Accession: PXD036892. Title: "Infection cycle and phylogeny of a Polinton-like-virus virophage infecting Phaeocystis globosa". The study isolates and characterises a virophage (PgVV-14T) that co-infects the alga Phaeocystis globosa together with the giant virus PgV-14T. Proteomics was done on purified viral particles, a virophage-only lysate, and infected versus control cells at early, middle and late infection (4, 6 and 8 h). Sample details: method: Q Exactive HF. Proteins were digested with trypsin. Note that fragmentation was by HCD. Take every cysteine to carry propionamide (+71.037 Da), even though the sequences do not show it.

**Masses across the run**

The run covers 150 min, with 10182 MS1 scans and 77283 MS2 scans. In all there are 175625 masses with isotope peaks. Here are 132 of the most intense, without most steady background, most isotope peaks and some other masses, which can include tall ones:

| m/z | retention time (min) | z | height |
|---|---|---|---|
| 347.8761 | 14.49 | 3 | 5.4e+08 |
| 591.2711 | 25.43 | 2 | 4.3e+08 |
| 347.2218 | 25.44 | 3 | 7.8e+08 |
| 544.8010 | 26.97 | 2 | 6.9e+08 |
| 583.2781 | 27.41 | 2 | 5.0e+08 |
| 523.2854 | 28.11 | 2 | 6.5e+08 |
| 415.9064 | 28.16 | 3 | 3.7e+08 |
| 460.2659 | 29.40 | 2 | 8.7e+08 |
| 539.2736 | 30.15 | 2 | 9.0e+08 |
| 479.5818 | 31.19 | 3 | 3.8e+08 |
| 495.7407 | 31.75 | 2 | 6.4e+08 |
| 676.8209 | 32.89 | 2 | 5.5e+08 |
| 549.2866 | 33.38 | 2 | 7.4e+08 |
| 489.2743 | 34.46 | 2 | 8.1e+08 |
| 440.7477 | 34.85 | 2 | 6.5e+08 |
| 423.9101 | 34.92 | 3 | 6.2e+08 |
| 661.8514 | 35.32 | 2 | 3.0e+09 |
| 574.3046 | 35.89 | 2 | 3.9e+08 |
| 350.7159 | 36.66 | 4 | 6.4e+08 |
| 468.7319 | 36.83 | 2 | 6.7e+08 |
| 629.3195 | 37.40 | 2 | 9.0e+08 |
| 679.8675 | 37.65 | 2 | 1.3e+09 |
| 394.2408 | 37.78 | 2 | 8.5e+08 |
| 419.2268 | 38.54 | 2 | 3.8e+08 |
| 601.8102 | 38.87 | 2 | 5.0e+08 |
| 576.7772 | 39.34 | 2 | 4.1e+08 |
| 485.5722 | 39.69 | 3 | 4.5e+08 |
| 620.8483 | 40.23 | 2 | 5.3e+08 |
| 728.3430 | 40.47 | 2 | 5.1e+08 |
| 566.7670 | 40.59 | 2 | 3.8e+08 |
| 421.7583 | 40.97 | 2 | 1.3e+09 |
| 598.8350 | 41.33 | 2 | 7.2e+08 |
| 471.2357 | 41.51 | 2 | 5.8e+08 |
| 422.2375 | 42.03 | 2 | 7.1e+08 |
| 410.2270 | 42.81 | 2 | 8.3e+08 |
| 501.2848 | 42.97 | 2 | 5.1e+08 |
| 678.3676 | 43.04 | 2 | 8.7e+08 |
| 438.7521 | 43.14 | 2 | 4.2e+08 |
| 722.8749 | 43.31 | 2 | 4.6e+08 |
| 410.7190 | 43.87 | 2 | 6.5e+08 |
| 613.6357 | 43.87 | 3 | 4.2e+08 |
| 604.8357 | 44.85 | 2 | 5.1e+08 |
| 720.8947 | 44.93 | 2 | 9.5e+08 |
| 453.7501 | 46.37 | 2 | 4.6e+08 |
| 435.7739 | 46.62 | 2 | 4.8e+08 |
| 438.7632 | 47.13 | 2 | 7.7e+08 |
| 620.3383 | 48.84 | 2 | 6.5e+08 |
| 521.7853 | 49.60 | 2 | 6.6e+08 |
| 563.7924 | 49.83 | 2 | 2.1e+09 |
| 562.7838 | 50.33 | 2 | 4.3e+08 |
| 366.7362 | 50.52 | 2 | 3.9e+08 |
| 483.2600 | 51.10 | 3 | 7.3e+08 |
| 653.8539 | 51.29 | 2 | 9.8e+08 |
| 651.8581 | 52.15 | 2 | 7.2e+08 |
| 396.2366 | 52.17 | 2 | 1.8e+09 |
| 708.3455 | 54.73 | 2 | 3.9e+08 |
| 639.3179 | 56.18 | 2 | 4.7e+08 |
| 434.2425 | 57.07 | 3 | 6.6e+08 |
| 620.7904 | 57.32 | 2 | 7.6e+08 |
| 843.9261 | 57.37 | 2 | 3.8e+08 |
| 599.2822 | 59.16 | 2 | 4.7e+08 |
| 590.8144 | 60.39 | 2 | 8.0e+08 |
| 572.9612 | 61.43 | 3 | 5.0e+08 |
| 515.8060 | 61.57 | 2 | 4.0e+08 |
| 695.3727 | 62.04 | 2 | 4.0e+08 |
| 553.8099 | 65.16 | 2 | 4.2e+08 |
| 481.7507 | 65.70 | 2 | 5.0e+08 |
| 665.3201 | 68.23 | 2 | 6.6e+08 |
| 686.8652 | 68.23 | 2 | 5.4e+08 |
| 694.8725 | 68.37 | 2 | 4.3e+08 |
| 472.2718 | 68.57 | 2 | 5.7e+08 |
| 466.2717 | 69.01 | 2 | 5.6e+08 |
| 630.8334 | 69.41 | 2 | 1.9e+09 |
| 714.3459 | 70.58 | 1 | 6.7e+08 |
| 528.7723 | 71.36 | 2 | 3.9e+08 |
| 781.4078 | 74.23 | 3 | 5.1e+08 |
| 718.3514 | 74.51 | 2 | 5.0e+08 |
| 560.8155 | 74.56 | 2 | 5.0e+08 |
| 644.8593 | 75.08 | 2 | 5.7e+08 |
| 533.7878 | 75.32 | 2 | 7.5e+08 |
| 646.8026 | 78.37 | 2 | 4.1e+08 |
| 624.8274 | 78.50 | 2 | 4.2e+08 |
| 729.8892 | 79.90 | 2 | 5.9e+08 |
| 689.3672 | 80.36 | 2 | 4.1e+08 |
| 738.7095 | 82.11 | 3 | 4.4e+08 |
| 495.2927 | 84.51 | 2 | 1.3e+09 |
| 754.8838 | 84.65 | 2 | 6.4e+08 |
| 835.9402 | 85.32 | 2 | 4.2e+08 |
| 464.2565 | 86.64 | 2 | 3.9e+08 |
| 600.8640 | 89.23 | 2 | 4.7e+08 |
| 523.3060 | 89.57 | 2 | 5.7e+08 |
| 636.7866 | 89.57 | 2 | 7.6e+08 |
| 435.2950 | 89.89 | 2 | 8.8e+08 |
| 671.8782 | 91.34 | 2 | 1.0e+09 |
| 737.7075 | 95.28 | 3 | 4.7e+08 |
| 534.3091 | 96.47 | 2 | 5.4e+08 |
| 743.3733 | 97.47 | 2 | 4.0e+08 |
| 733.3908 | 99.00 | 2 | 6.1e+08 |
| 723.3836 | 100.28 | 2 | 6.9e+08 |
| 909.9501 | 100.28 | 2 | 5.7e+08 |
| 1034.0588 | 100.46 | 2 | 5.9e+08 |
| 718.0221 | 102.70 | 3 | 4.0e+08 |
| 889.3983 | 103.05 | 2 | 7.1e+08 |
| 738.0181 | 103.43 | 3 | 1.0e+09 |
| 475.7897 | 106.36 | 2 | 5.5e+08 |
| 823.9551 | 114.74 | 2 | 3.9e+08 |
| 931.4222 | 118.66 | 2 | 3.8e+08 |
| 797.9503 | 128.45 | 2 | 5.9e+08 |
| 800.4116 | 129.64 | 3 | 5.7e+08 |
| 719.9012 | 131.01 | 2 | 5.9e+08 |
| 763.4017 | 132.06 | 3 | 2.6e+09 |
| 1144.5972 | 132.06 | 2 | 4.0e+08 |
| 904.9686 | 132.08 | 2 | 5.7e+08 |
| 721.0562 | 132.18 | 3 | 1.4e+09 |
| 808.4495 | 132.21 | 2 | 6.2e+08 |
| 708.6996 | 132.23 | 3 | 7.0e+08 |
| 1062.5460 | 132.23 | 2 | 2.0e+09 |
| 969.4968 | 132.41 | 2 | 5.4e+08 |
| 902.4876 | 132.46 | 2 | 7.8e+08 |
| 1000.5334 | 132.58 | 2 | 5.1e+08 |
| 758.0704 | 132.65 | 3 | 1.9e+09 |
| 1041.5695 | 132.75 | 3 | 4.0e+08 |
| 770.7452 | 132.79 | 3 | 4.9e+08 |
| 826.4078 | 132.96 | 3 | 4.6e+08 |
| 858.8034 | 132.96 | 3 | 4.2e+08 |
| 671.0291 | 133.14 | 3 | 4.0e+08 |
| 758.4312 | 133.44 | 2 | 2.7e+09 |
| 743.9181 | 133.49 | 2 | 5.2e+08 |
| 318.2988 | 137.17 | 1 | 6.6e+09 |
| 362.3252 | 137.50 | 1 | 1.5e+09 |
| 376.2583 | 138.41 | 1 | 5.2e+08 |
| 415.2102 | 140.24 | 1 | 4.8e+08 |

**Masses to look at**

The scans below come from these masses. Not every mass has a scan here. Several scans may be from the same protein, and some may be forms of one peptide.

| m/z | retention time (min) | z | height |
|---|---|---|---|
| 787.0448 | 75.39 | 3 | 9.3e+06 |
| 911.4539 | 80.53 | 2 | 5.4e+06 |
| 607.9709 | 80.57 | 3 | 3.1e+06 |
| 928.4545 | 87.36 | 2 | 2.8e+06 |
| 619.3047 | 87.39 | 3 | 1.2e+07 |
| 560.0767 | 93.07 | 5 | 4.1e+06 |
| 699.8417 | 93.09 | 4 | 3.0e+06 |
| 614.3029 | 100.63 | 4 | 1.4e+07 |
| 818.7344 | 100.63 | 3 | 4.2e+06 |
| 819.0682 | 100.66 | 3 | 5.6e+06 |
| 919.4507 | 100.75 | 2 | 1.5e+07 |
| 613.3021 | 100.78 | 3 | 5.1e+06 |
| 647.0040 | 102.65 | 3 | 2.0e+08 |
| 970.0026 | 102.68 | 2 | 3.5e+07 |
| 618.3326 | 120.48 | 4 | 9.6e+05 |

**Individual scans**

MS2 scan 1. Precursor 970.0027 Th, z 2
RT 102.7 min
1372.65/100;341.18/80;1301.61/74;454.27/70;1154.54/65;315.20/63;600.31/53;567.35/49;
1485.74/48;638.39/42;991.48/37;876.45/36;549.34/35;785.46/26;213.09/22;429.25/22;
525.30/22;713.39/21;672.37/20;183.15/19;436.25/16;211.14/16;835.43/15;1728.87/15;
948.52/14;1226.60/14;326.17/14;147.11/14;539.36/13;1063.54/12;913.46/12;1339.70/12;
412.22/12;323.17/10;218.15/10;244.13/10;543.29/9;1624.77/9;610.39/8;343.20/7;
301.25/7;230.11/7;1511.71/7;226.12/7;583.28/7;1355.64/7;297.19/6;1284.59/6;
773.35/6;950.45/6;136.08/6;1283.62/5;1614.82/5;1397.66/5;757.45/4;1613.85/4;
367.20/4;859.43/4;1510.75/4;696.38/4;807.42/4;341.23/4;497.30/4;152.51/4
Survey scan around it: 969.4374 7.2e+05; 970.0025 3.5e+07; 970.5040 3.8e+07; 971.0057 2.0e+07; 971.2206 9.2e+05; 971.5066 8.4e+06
Best hit: IPDKLAFYDYIGNNPAK (high, 99%)
Source protein: Photosystem II CP47 reaction center protein (psbB, G9FIA1, Phaeocystis antarctica)
What each peak is:
Imm-Y 136.08
y1 147.11
a2 183.15
b2 211.14
internal PD 213.09
y2 218.15
internal DK 244.13
y3-H2O 297.19
y3 315.20
b3 326.17
internal PDK 341.18
y4-NH3 412.22
y4 429.25
b4-H2O 436.25
b4 454.27
internal PDKLA 525.30
a5 539.36
y5 543.29
b5-H2O 549.34
b5 567.35
y6-NH3 583.28
y6 600.31
a6 610.39
b6 638.39
internal PDKLAF 672.37
y7 713.39
b7 785.46
y14 2+ 807.42
y8-NH3 859.43
y8 876.45
y16 2+ 913.46
b8 948.52
y9 991.48
b9 1063.54
y10 1154.54
b10 1226.60
y11-NH3 1284.59
y11 1301.61
b11 1339.70
y12 1372.65
y13 1485.74
b13 1510.75
y14 1613.85
y15 1728.87

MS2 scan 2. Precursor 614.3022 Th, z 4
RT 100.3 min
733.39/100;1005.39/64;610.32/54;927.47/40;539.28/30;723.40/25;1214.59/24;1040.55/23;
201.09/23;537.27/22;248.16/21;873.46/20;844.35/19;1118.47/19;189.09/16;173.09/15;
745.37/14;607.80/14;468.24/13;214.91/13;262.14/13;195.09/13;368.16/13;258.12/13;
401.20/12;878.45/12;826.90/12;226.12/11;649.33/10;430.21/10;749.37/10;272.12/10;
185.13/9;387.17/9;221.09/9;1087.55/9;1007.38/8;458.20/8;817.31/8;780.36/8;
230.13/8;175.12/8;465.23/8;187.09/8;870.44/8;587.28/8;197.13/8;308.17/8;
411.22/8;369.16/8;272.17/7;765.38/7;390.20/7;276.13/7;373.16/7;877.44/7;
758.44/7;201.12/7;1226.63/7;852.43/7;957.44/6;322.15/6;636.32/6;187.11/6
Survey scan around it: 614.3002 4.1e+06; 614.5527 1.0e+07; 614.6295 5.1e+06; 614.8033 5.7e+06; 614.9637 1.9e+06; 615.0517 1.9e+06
Best hit: AGPM(ox)NKGDGIAEAWLGHPVFQDK (high, 99%)
Source protein: Photosystem II CP47 reaction center protein (psbB, G9FIA1, Phaeocystis antarctica)
What each peak is:
y3-NH3 2+ 187.09
b3 226.12
y2 262.14
internal AEA 272.12
internal LGH 308.17
internal EAW-H2O 369.16
b4 373.16
internal EAW 387.17
y3 390.20
internal AEAW 458.20
y4 537.27
internal PVFQD 587.28
y5 636.32
y11 2+ 649.33
y6 733.39
y13 2+ 749.37
b9-CH4SO 780.36
b9 844.35
y7-H2O 852.43
y7 870.44
y8 927.47
b10 957.44
y9 1040.55
y10 1226.63

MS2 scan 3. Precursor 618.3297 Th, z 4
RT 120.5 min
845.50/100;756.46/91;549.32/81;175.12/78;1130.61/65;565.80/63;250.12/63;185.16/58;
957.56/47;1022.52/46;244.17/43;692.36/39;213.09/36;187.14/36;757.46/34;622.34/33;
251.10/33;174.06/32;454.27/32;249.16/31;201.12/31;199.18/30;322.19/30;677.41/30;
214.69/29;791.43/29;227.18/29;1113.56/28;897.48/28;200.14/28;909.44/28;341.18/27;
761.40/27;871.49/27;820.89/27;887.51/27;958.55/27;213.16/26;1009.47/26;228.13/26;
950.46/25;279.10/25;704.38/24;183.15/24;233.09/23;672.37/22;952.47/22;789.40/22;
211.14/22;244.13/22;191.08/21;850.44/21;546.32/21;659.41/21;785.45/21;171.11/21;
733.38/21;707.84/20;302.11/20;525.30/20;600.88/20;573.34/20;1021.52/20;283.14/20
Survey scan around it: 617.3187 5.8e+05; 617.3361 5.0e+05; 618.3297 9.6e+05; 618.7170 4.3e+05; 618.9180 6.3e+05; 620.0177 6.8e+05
Best hit: IPDKLAFYDYIGNNPAKGGLFR picked at isotope +1 (high, 99%)
Source protein: Photosystem II CP47 reaction center protein (psbB, G9FIA1, Phaeocystis antarctica)
What each peak is:
y1 175.12
a2 183.15
b2 211.14
internal GGL 228.13
internal NPA 283.14
y2 322.19
internal PDK 341.18
b4 454.27
internal PDKLA 525.30
y5 549.32
y11 2+ 565.80
y12 2+ 622.34
internal PDKLAF 672.37
y6 677.41
a7 757.46
y14 2+ 761.40
b7 785.45
y8 845.50
b17-NH3 2+ 952.47
y11 1130.61

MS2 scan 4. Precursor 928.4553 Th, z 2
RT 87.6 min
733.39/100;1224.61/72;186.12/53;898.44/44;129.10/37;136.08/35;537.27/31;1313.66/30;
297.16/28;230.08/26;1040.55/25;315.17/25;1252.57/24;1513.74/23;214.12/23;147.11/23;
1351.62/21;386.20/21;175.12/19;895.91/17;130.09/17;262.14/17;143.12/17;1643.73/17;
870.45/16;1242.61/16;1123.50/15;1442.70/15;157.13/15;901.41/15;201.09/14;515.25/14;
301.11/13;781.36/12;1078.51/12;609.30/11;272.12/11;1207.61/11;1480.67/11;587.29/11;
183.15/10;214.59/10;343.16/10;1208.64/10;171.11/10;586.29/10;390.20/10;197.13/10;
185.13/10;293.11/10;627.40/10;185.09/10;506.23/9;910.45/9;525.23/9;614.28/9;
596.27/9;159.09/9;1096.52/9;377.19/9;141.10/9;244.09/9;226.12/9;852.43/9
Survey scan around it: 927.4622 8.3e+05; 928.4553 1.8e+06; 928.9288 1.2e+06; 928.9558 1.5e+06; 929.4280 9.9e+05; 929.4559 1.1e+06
Relative to scan 2, the neutral mass is about 598.28 Da lighter. The peaks in common include that scan's y2, y3, y4, y6, y7 and y9.
Best hit: GDGIAEAW(ox)LGHPVFQDK (fairly high, 90%)
Source protein: Photosystem II CP47 reaction center protein (psbB, G9FIA1, Phaeocystis antarctica)
What each peak is:
y1-H2O 129.10
y1-NH3 130.09
internal GI-CO 143.12
y1 147.11
internal IA-CO 157.13
Imm-W 159.09
internal GI 171.11
internal IA 185.13
internal PV 197.13
internal AE 201.09
b3 230.08
internal QD 244.09
y2 262.14
internal AEA 272.12
a4 315.17
b4 343.16
y3 390.20
b6-H2O 525.23
y4 537.27
b7-H2O 596.27
b7 614.28
y6 733.39
y7-H2O 852.43
y7 870.45
y8-NH3 910.45
y9 1040.55
b11 1123.50
y10-H2O 1224.61
y10 1242.61
y11 1313.66
y12 1442.70
y13 1513.74

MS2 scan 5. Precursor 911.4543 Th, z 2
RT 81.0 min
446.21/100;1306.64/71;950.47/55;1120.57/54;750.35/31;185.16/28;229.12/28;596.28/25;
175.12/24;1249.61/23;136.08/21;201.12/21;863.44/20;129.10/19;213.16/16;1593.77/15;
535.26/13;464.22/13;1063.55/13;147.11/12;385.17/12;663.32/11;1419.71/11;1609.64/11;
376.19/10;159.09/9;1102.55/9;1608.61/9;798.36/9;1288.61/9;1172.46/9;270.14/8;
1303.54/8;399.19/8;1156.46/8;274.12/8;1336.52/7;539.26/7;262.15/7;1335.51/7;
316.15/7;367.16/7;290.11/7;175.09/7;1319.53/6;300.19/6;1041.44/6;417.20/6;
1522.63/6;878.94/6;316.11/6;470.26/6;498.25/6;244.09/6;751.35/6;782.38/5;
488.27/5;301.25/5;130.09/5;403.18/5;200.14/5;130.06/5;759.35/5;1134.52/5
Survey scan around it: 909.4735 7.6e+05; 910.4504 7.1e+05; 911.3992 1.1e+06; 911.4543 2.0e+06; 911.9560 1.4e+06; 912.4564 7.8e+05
Best hit: VESSLGEGLSLSQAW(ox)SR (fairly high, 90%)
Source protein: Photosystem II CP47 reaction center protein (psbB, G9FIA1, Phaeocystis antarctica)
What each peak is:
Imm-W 159.09
y1 175.12
a2 201.12
b2 229.12
internal GEG 244.09
y2 262.15
internal AW(ox) 274.12
internal W(ox)S 290.11
b3 316.15
b4-H2O 385.17
b4 403.18
internal ESSL 417.20
y3-H2O 446.21
y3 464.22
b5-H2O 498.25
y4 535.26
y5 663.32
y6 750.35
b8 759.35
y7 863.44
y8 950.47
y9 1063.55
y10 1120.57
y11 1249.61
y12-H2O 1288.61
y12 1306.64
y13 1419.71
y15 1593.77

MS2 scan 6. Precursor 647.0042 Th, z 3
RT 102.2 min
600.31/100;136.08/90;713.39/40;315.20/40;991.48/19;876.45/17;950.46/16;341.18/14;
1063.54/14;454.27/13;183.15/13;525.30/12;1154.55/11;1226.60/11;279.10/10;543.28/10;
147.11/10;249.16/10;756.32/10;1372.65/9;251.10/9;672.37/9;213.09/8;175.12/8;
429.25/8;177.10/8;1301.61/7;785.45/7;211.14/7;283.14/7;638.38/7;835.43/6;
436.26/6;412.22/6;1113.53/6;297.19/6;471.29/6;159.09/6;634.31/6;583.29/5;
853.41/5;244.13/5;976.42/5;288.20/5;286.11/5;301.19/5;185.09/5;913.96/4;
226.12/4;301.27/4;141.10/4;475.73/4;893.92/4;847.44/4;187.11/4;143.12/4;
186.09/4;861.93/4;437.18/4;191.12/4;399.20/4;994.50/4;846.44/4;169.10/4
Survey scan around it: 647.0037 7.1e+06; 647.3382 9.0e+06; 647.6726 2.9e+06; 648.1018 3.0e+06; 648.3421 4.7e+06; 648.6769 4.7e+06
The same neutral mass as scan 1, at another charge and at about the same time. The peaks in common include that scan's y5, y6, y7, y8, y9, y10, y11 and y12.
Best hit: IPDKLAFYDYIGNNPAK (high, 99%)
Source protein: Photosystem II CP47 reaction center protein (psbB, G9FIA1, Phaeocystis antarctica)
What each peak is:
Imm-Y 136.08
internal PA-CO 141.10
y1 147.11
internal PA 169.10
a2 183.15
internal PD-CO 185.09
b2 211.14
internal PD 213.09
internal DK 244.13
internal YD-CO 251.10
internal YD 279.10
internal GNN 286.11
y3-H2O 297.19
y3 315.20
internal PDK 341.18
internal IGNN 399.20
y4-NH3 412.22
y4 429.25
b4-H2O 436.26
b4 454.27
internal PDKLA 525.30
y5 543.28
y6-NH3 583.29
y6 600.31
b6 638.38
internal PDKLAF 672.37
y7 713.39
b7 785.45
y8 876.45
y9 991.48
b9 1063.54
y10 1154.55
b10 1226.60
y11 1301.61
y12 1372.65

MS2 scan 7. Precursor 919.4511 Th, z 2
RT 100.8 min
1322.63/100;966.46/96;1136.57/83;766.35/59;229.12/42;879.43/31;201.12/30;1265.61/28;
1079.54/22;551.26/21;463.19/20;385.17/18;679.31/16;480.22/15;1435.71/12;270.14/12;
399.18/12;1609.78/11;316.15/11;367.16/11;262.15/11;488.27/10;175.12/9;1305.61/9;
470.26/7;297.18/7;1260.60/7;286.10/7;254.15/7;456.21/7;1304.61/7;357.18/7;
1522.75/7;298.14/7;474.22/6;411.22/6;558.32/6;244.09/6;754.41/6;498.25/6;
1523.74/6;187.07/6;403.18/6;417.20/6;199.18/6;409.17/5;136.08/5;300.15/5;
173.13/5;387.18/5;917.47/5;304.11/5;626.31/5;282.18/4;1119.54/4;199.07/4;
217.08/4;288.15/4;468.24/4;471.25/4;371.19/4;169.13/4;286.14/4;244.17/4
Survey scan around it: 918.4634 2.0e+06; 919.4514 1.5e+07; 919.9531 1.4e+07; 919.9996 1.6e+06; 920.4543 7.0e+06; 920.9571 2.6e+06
Relative to scan 5, the neutral mass is about 15.99 Da heavier. Shared peaks include scan 5's b2, b3, b4, y1 and y2. Moved by the same mass: that scan's y3 to 480.22, y4 to 551.26, y5 to 679.31, y6 to 766.35, y7 to 879.43.
Best hit: VESSLGEGLSLSQAW(diox)SR (fairly high, 90%)
Source protein: Photosystem II CP47 reaction center protein (psbB, G9FIA1, Phaeocystis antarctica)
What each peak is:
y1 175.12
internal GE 187.07
internal ES-H2O 199.07
a2 201.12
internal ES 217.08
b2 229.12
internal GEG 244.09
y2 262.15
internal ESS-H2O 286.10
a3 288.15
b3-H2O 298.14
internal LGE 300.15
internal ESS 304.11
b3 316.15
internal LGEG 357.18
b4-H2O 385.17
internal SLGE 387.18
b4 403.18
internal ESSL 417.20
y3-NH3 463.19
y3 480.22
b5-H2O 498.25
y4 551.26
y5 679.31
y6 766.35
y7 879.43
y8 966.46
y9 1079.54
y10-NH3 1119.54
y10 1136.57
y11 1265.61
y12-H2O 1304.61
y12-NH3 1305.61
y12 1322.63
y13 1435.71
y14 1522.75
y15 1609.78

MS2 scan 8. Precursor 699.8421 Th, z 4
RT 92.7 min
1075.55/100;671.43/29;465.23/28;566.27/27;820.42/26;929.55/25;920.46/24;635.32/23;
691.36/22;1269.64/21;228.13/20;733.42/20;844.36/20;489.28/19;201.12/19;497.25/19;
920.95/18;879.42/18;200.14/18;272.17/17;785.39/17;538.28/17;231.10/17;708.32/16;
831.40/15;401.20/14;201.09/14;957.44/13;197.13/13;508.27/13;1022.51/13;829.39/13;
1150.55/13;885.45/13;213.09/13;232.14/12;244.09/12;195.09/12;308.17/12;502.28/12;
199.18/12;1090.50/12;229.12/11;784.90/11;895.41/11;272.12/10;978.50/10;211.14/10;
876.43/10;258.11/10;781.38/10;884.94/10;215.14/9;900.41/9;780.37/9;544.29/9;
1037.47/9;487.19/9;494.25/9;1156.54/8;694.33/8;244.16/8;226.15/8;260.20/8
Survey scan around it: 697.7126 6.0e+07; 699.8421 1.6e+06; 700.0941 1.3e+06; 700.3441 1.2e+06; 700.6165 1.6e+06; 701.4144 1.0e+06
Against scan 2, this peptide measures about 342.16 Da heavier. Shared peaks include that scan's b9 and b10. Shifted by that mass, divided by the ion's charge: that scan's y4 to 879.42 (y7 here), y5 to 978.50 (y8 here), y6 to 1075.55 (y9 here), y8 to 1269.64 (y11 here), y11 2+ to 820.42 (y14 2+ here).
Best hit: AGPM(ox)NKGDGIAEAWLGHPVFQDKEGR (fairly high, 90%)
Source protein: Photosystem II CP47 reaction center protein (psbB, G9FIA1, Phaeocystis antarctica)
What each peak is:
y2 232.14
internal AEA 272.12
internal LGH 308.17
b5 487.19
y4 489.28
internal WLGH 494.25
y9 2+ 538.28
y11 2+ 635.32
y13 2+ 784.90
y14 2+ 820.42
b9 844.36
y15-NH3 2+ 876.43
y7 879.42
y15 2+ 884.94
y15 2+ isotope 885.45
y16 2+ 920.46
b10 957.44
y8 978.50
y9 1075.55
y11 1269.64

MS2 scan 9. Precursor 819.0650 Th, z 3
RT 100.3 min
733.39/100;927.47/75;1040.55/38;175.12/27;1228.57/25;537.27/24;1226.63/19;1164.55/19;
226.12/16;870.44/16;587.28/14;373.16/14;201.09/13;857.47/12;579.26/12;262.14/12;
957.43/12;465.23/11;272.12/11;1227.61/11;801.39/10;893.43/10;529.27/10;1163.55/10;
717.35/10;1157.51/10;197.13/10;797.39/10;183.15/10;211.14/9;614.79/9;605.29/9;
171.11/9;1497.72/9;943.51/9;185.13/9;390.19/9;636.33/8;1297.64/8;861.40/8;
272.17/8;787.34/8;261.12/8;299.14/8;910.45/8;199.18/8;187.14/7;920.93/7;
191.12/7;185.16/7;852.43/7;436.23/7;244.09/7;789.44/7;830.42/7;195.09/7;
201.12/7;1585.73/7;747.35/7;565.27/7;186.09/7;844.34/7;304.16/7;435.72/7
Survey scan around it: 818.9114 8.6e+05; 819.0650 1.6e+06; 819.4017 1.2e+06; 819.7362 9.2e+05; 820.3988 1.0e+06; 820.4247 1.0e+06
Best hit: AGPM(ox)NKGDGIAEAWLGHPVFQDK picked at isotope +1 (high, 98%)
Source protein: Photosystem II CP47 reaction center protein (psbB, G9FIA1, Phaeocystis antarctica)
What each peak is:
internal GI 171.11
internal IA 185.13
internal GH 195.09
internal PV 197.13
internal AE 201.09
b3 226.12
internal QD 244.09
y2 262.14
internal AEA 272.12
b4 373.16
y3 390.19
y7 2+ 435.72
y7 2+ isotope 436.23
y4 537.27
b12 2+ 579.26
internal PVFQD 587.28
b13 2+ 614.79
y5 636.33
y6 733.39
b8 787.34
y14-NH3 2+ 797.39
y7-H2O 852.43
b17 2+ 861.40
y7 870.44
y8-NH3 910.45
y8 927.47
b10 957.43
y9 1040.55
b12 1157.51
y21 2+ 1163.55
y10 1226.63
b13 1228.57

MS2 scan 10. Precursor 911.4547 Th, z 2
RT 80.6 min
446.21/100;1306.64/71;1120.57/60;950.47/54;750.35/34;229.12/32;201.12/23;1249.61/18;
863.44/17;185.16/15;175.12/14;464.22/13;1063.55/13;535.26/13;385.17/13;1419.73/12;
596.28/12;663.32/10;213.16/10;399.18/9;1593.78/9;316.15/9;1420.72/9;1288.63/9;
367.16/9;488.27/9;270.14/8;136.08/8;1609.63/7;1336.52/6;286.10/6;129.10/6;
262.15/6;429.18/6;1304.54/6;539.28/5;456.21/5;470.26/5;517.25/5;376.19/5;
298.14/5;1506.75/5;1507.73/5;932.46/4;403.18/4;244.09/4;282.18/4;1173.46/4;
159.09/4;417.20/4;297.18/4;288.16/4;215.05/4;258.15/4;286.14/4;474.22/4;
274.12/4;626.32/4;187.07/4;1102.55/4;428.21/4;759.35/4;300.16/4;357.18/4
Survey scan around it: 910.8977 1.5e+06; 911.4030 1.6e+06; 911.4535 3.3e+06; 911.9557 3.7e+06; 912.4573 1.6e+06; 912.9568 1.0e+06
The same precursor as scan 5 and at about the same time. Shared peaks include scan 5's y7, y8, y9, y10, y11, y12, y13 and y15.
Best hit: VESSLGEGLSLSQAW(ox)SR (fairly high, 90%)
Source protein: Photosystem II CP47 reaction center protein (psbB, G9FIA1, Phaeocystis antarctica)
What each peak is:
Imm-W 159.09
y1 175.12
internal GE 187.07
a2 201.12
b2 229.12
internal GEG 244.09
internal SLG 258.15
y2 262.15
internal AW(ox) 274.12
a3 288.16
b3-H2O 298.14
internal LGE 300.16
b3 316.15
internal LGEG 357.18
b4-H2O 385.17
b4 403.18
internal ESSL 417.20
y3-H2O 446.21
y3 464.22
y4-H2O 517.25
y4 535.26
y5 663.32
y6 750.35
b8 759.35
y7 863.44
y8-H2O 932.46
y8 950.47
y9 1063.55
y10-H2O 1102.55
y10 1120.57
y11 1249.61
y12-H2O 1288.63
y12 1306.64
y13 1419.73
y14 1506.75
y15 1593.78

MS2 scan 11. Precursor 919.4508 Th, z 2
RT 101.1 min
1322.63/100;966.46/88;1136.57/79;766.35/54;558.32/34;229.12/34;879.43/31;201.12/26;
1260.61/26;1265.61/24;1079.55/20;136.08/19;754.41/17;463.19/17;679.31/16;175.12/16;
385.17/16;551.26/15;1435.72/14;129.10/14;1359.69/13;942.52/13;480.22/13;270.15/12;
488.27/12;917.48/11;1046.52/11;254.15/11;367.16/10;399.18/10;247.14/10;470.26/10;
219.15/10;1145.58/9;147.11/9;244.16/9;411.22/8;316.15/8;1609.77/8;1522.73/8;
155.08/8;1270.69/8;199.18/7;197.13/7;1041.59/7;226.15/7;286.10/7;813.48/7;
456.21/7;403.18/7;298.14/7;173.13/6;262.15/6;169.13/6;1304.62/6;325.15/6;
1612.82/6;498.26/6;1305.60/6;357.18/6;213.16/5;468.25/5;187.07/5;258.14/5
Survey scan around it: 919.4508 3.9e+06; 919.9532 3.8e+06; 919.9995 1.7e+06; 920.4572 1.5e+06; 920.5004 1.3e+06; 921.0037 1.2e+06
Same precursor as scan 7 and at about the same time. Shared peaks include scan 7's y7, y8, y9, y10, y11, y12, y13 and y15.
Best hit: VESSLGEGLSLSQAW(diox)SR (fairly high, 90%)
Source protein: Photosystem II CP47 reaction center protein (psbB, G9FIA1, Phaeocystis antarctica)
What each peak is:
y1 175.12
internal GE 187.07
a2 201.12
b2 229.12
internal SLG 258.14
y2 262.15
b3-H2O 298.14
b3 316.15
internal LGEG 357.18
b4-H2O 385.17
b4 403.18
y3-NH3 463.19
y3 480.22
b5-H2O 498.26
y4 551.26
y5 679.31
y6 766.35
y7 879.43
y8 966.46
y9 1079.55
y10 1136.57
y11 1265.61
y12-H2O 1304.62
y12-NH3 1305.60
y12 1322.63
y13 1435.72
y15 1609.77

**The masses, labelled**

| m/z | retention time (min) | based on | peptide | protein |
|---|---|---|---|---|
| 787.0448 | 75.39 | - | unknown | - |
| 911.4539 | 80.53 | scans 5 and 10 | VESSLGEGLSLSQAW(ox)SR | psbB |
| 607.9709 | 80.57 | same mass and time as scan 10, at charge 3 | VESSLGEGLSLSQAW(ox)SR | psbB |
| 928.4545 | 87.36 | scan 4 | GDGIAEAW(ox)LGHPVFQDK | psbB |
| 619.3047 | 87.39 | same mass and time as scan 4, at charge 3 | GDGIAEAW(ox)LGHPVFQDK | psbB |
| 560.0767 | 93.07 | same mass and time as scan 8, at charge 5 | AGPM(ox)NKGDGIAEAWLGHPVFQDKEGR | psbB |
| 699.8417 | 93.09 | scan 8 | AGPM(ox)NKGDGIAEAWLGHPVFQDKEGR | psbB |
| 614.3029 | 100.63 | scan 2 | AGPM(ox)NKGDGIAEAWLGHPVFQDK | psbB |
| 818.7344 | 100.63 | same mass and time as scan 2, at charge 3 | AGPM(ox)NKGDGIAEAWLGHPVFQDK | psbB |
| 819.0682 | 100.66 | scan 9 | AGPM(ox)NKGDGIAEAWLGHPVFQDK picked at isotope +1 | psbB |
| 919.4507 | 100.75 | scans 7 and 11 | VESSLGEGLSLSQAW(diox)SR | psbB |
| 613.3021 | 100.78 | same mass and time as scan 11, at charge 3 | VESSLGEGLSLSQAW(diox)SR | psbB |
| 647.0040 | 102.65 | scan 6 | IPDKLAFYDYIGNNPAK | psbB |
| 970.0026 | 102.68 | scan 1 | IPDKLAFYDYIGNNPAK | psbB |
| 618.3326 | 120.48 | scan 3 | IPDKLAFYDYIGNNPAKGGLFR picked at isotope +1 | psbB |

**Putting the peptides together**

- Scans 1, 2, 3, 4, 5, 6, 7, 8, 9, 10 and 11: 6 peptides of Photosystem II CP47 reaction center protein (psbB, G9FIA1, Phaeocystis antarctica). These scans cover residues 288-352 of its 509 residues.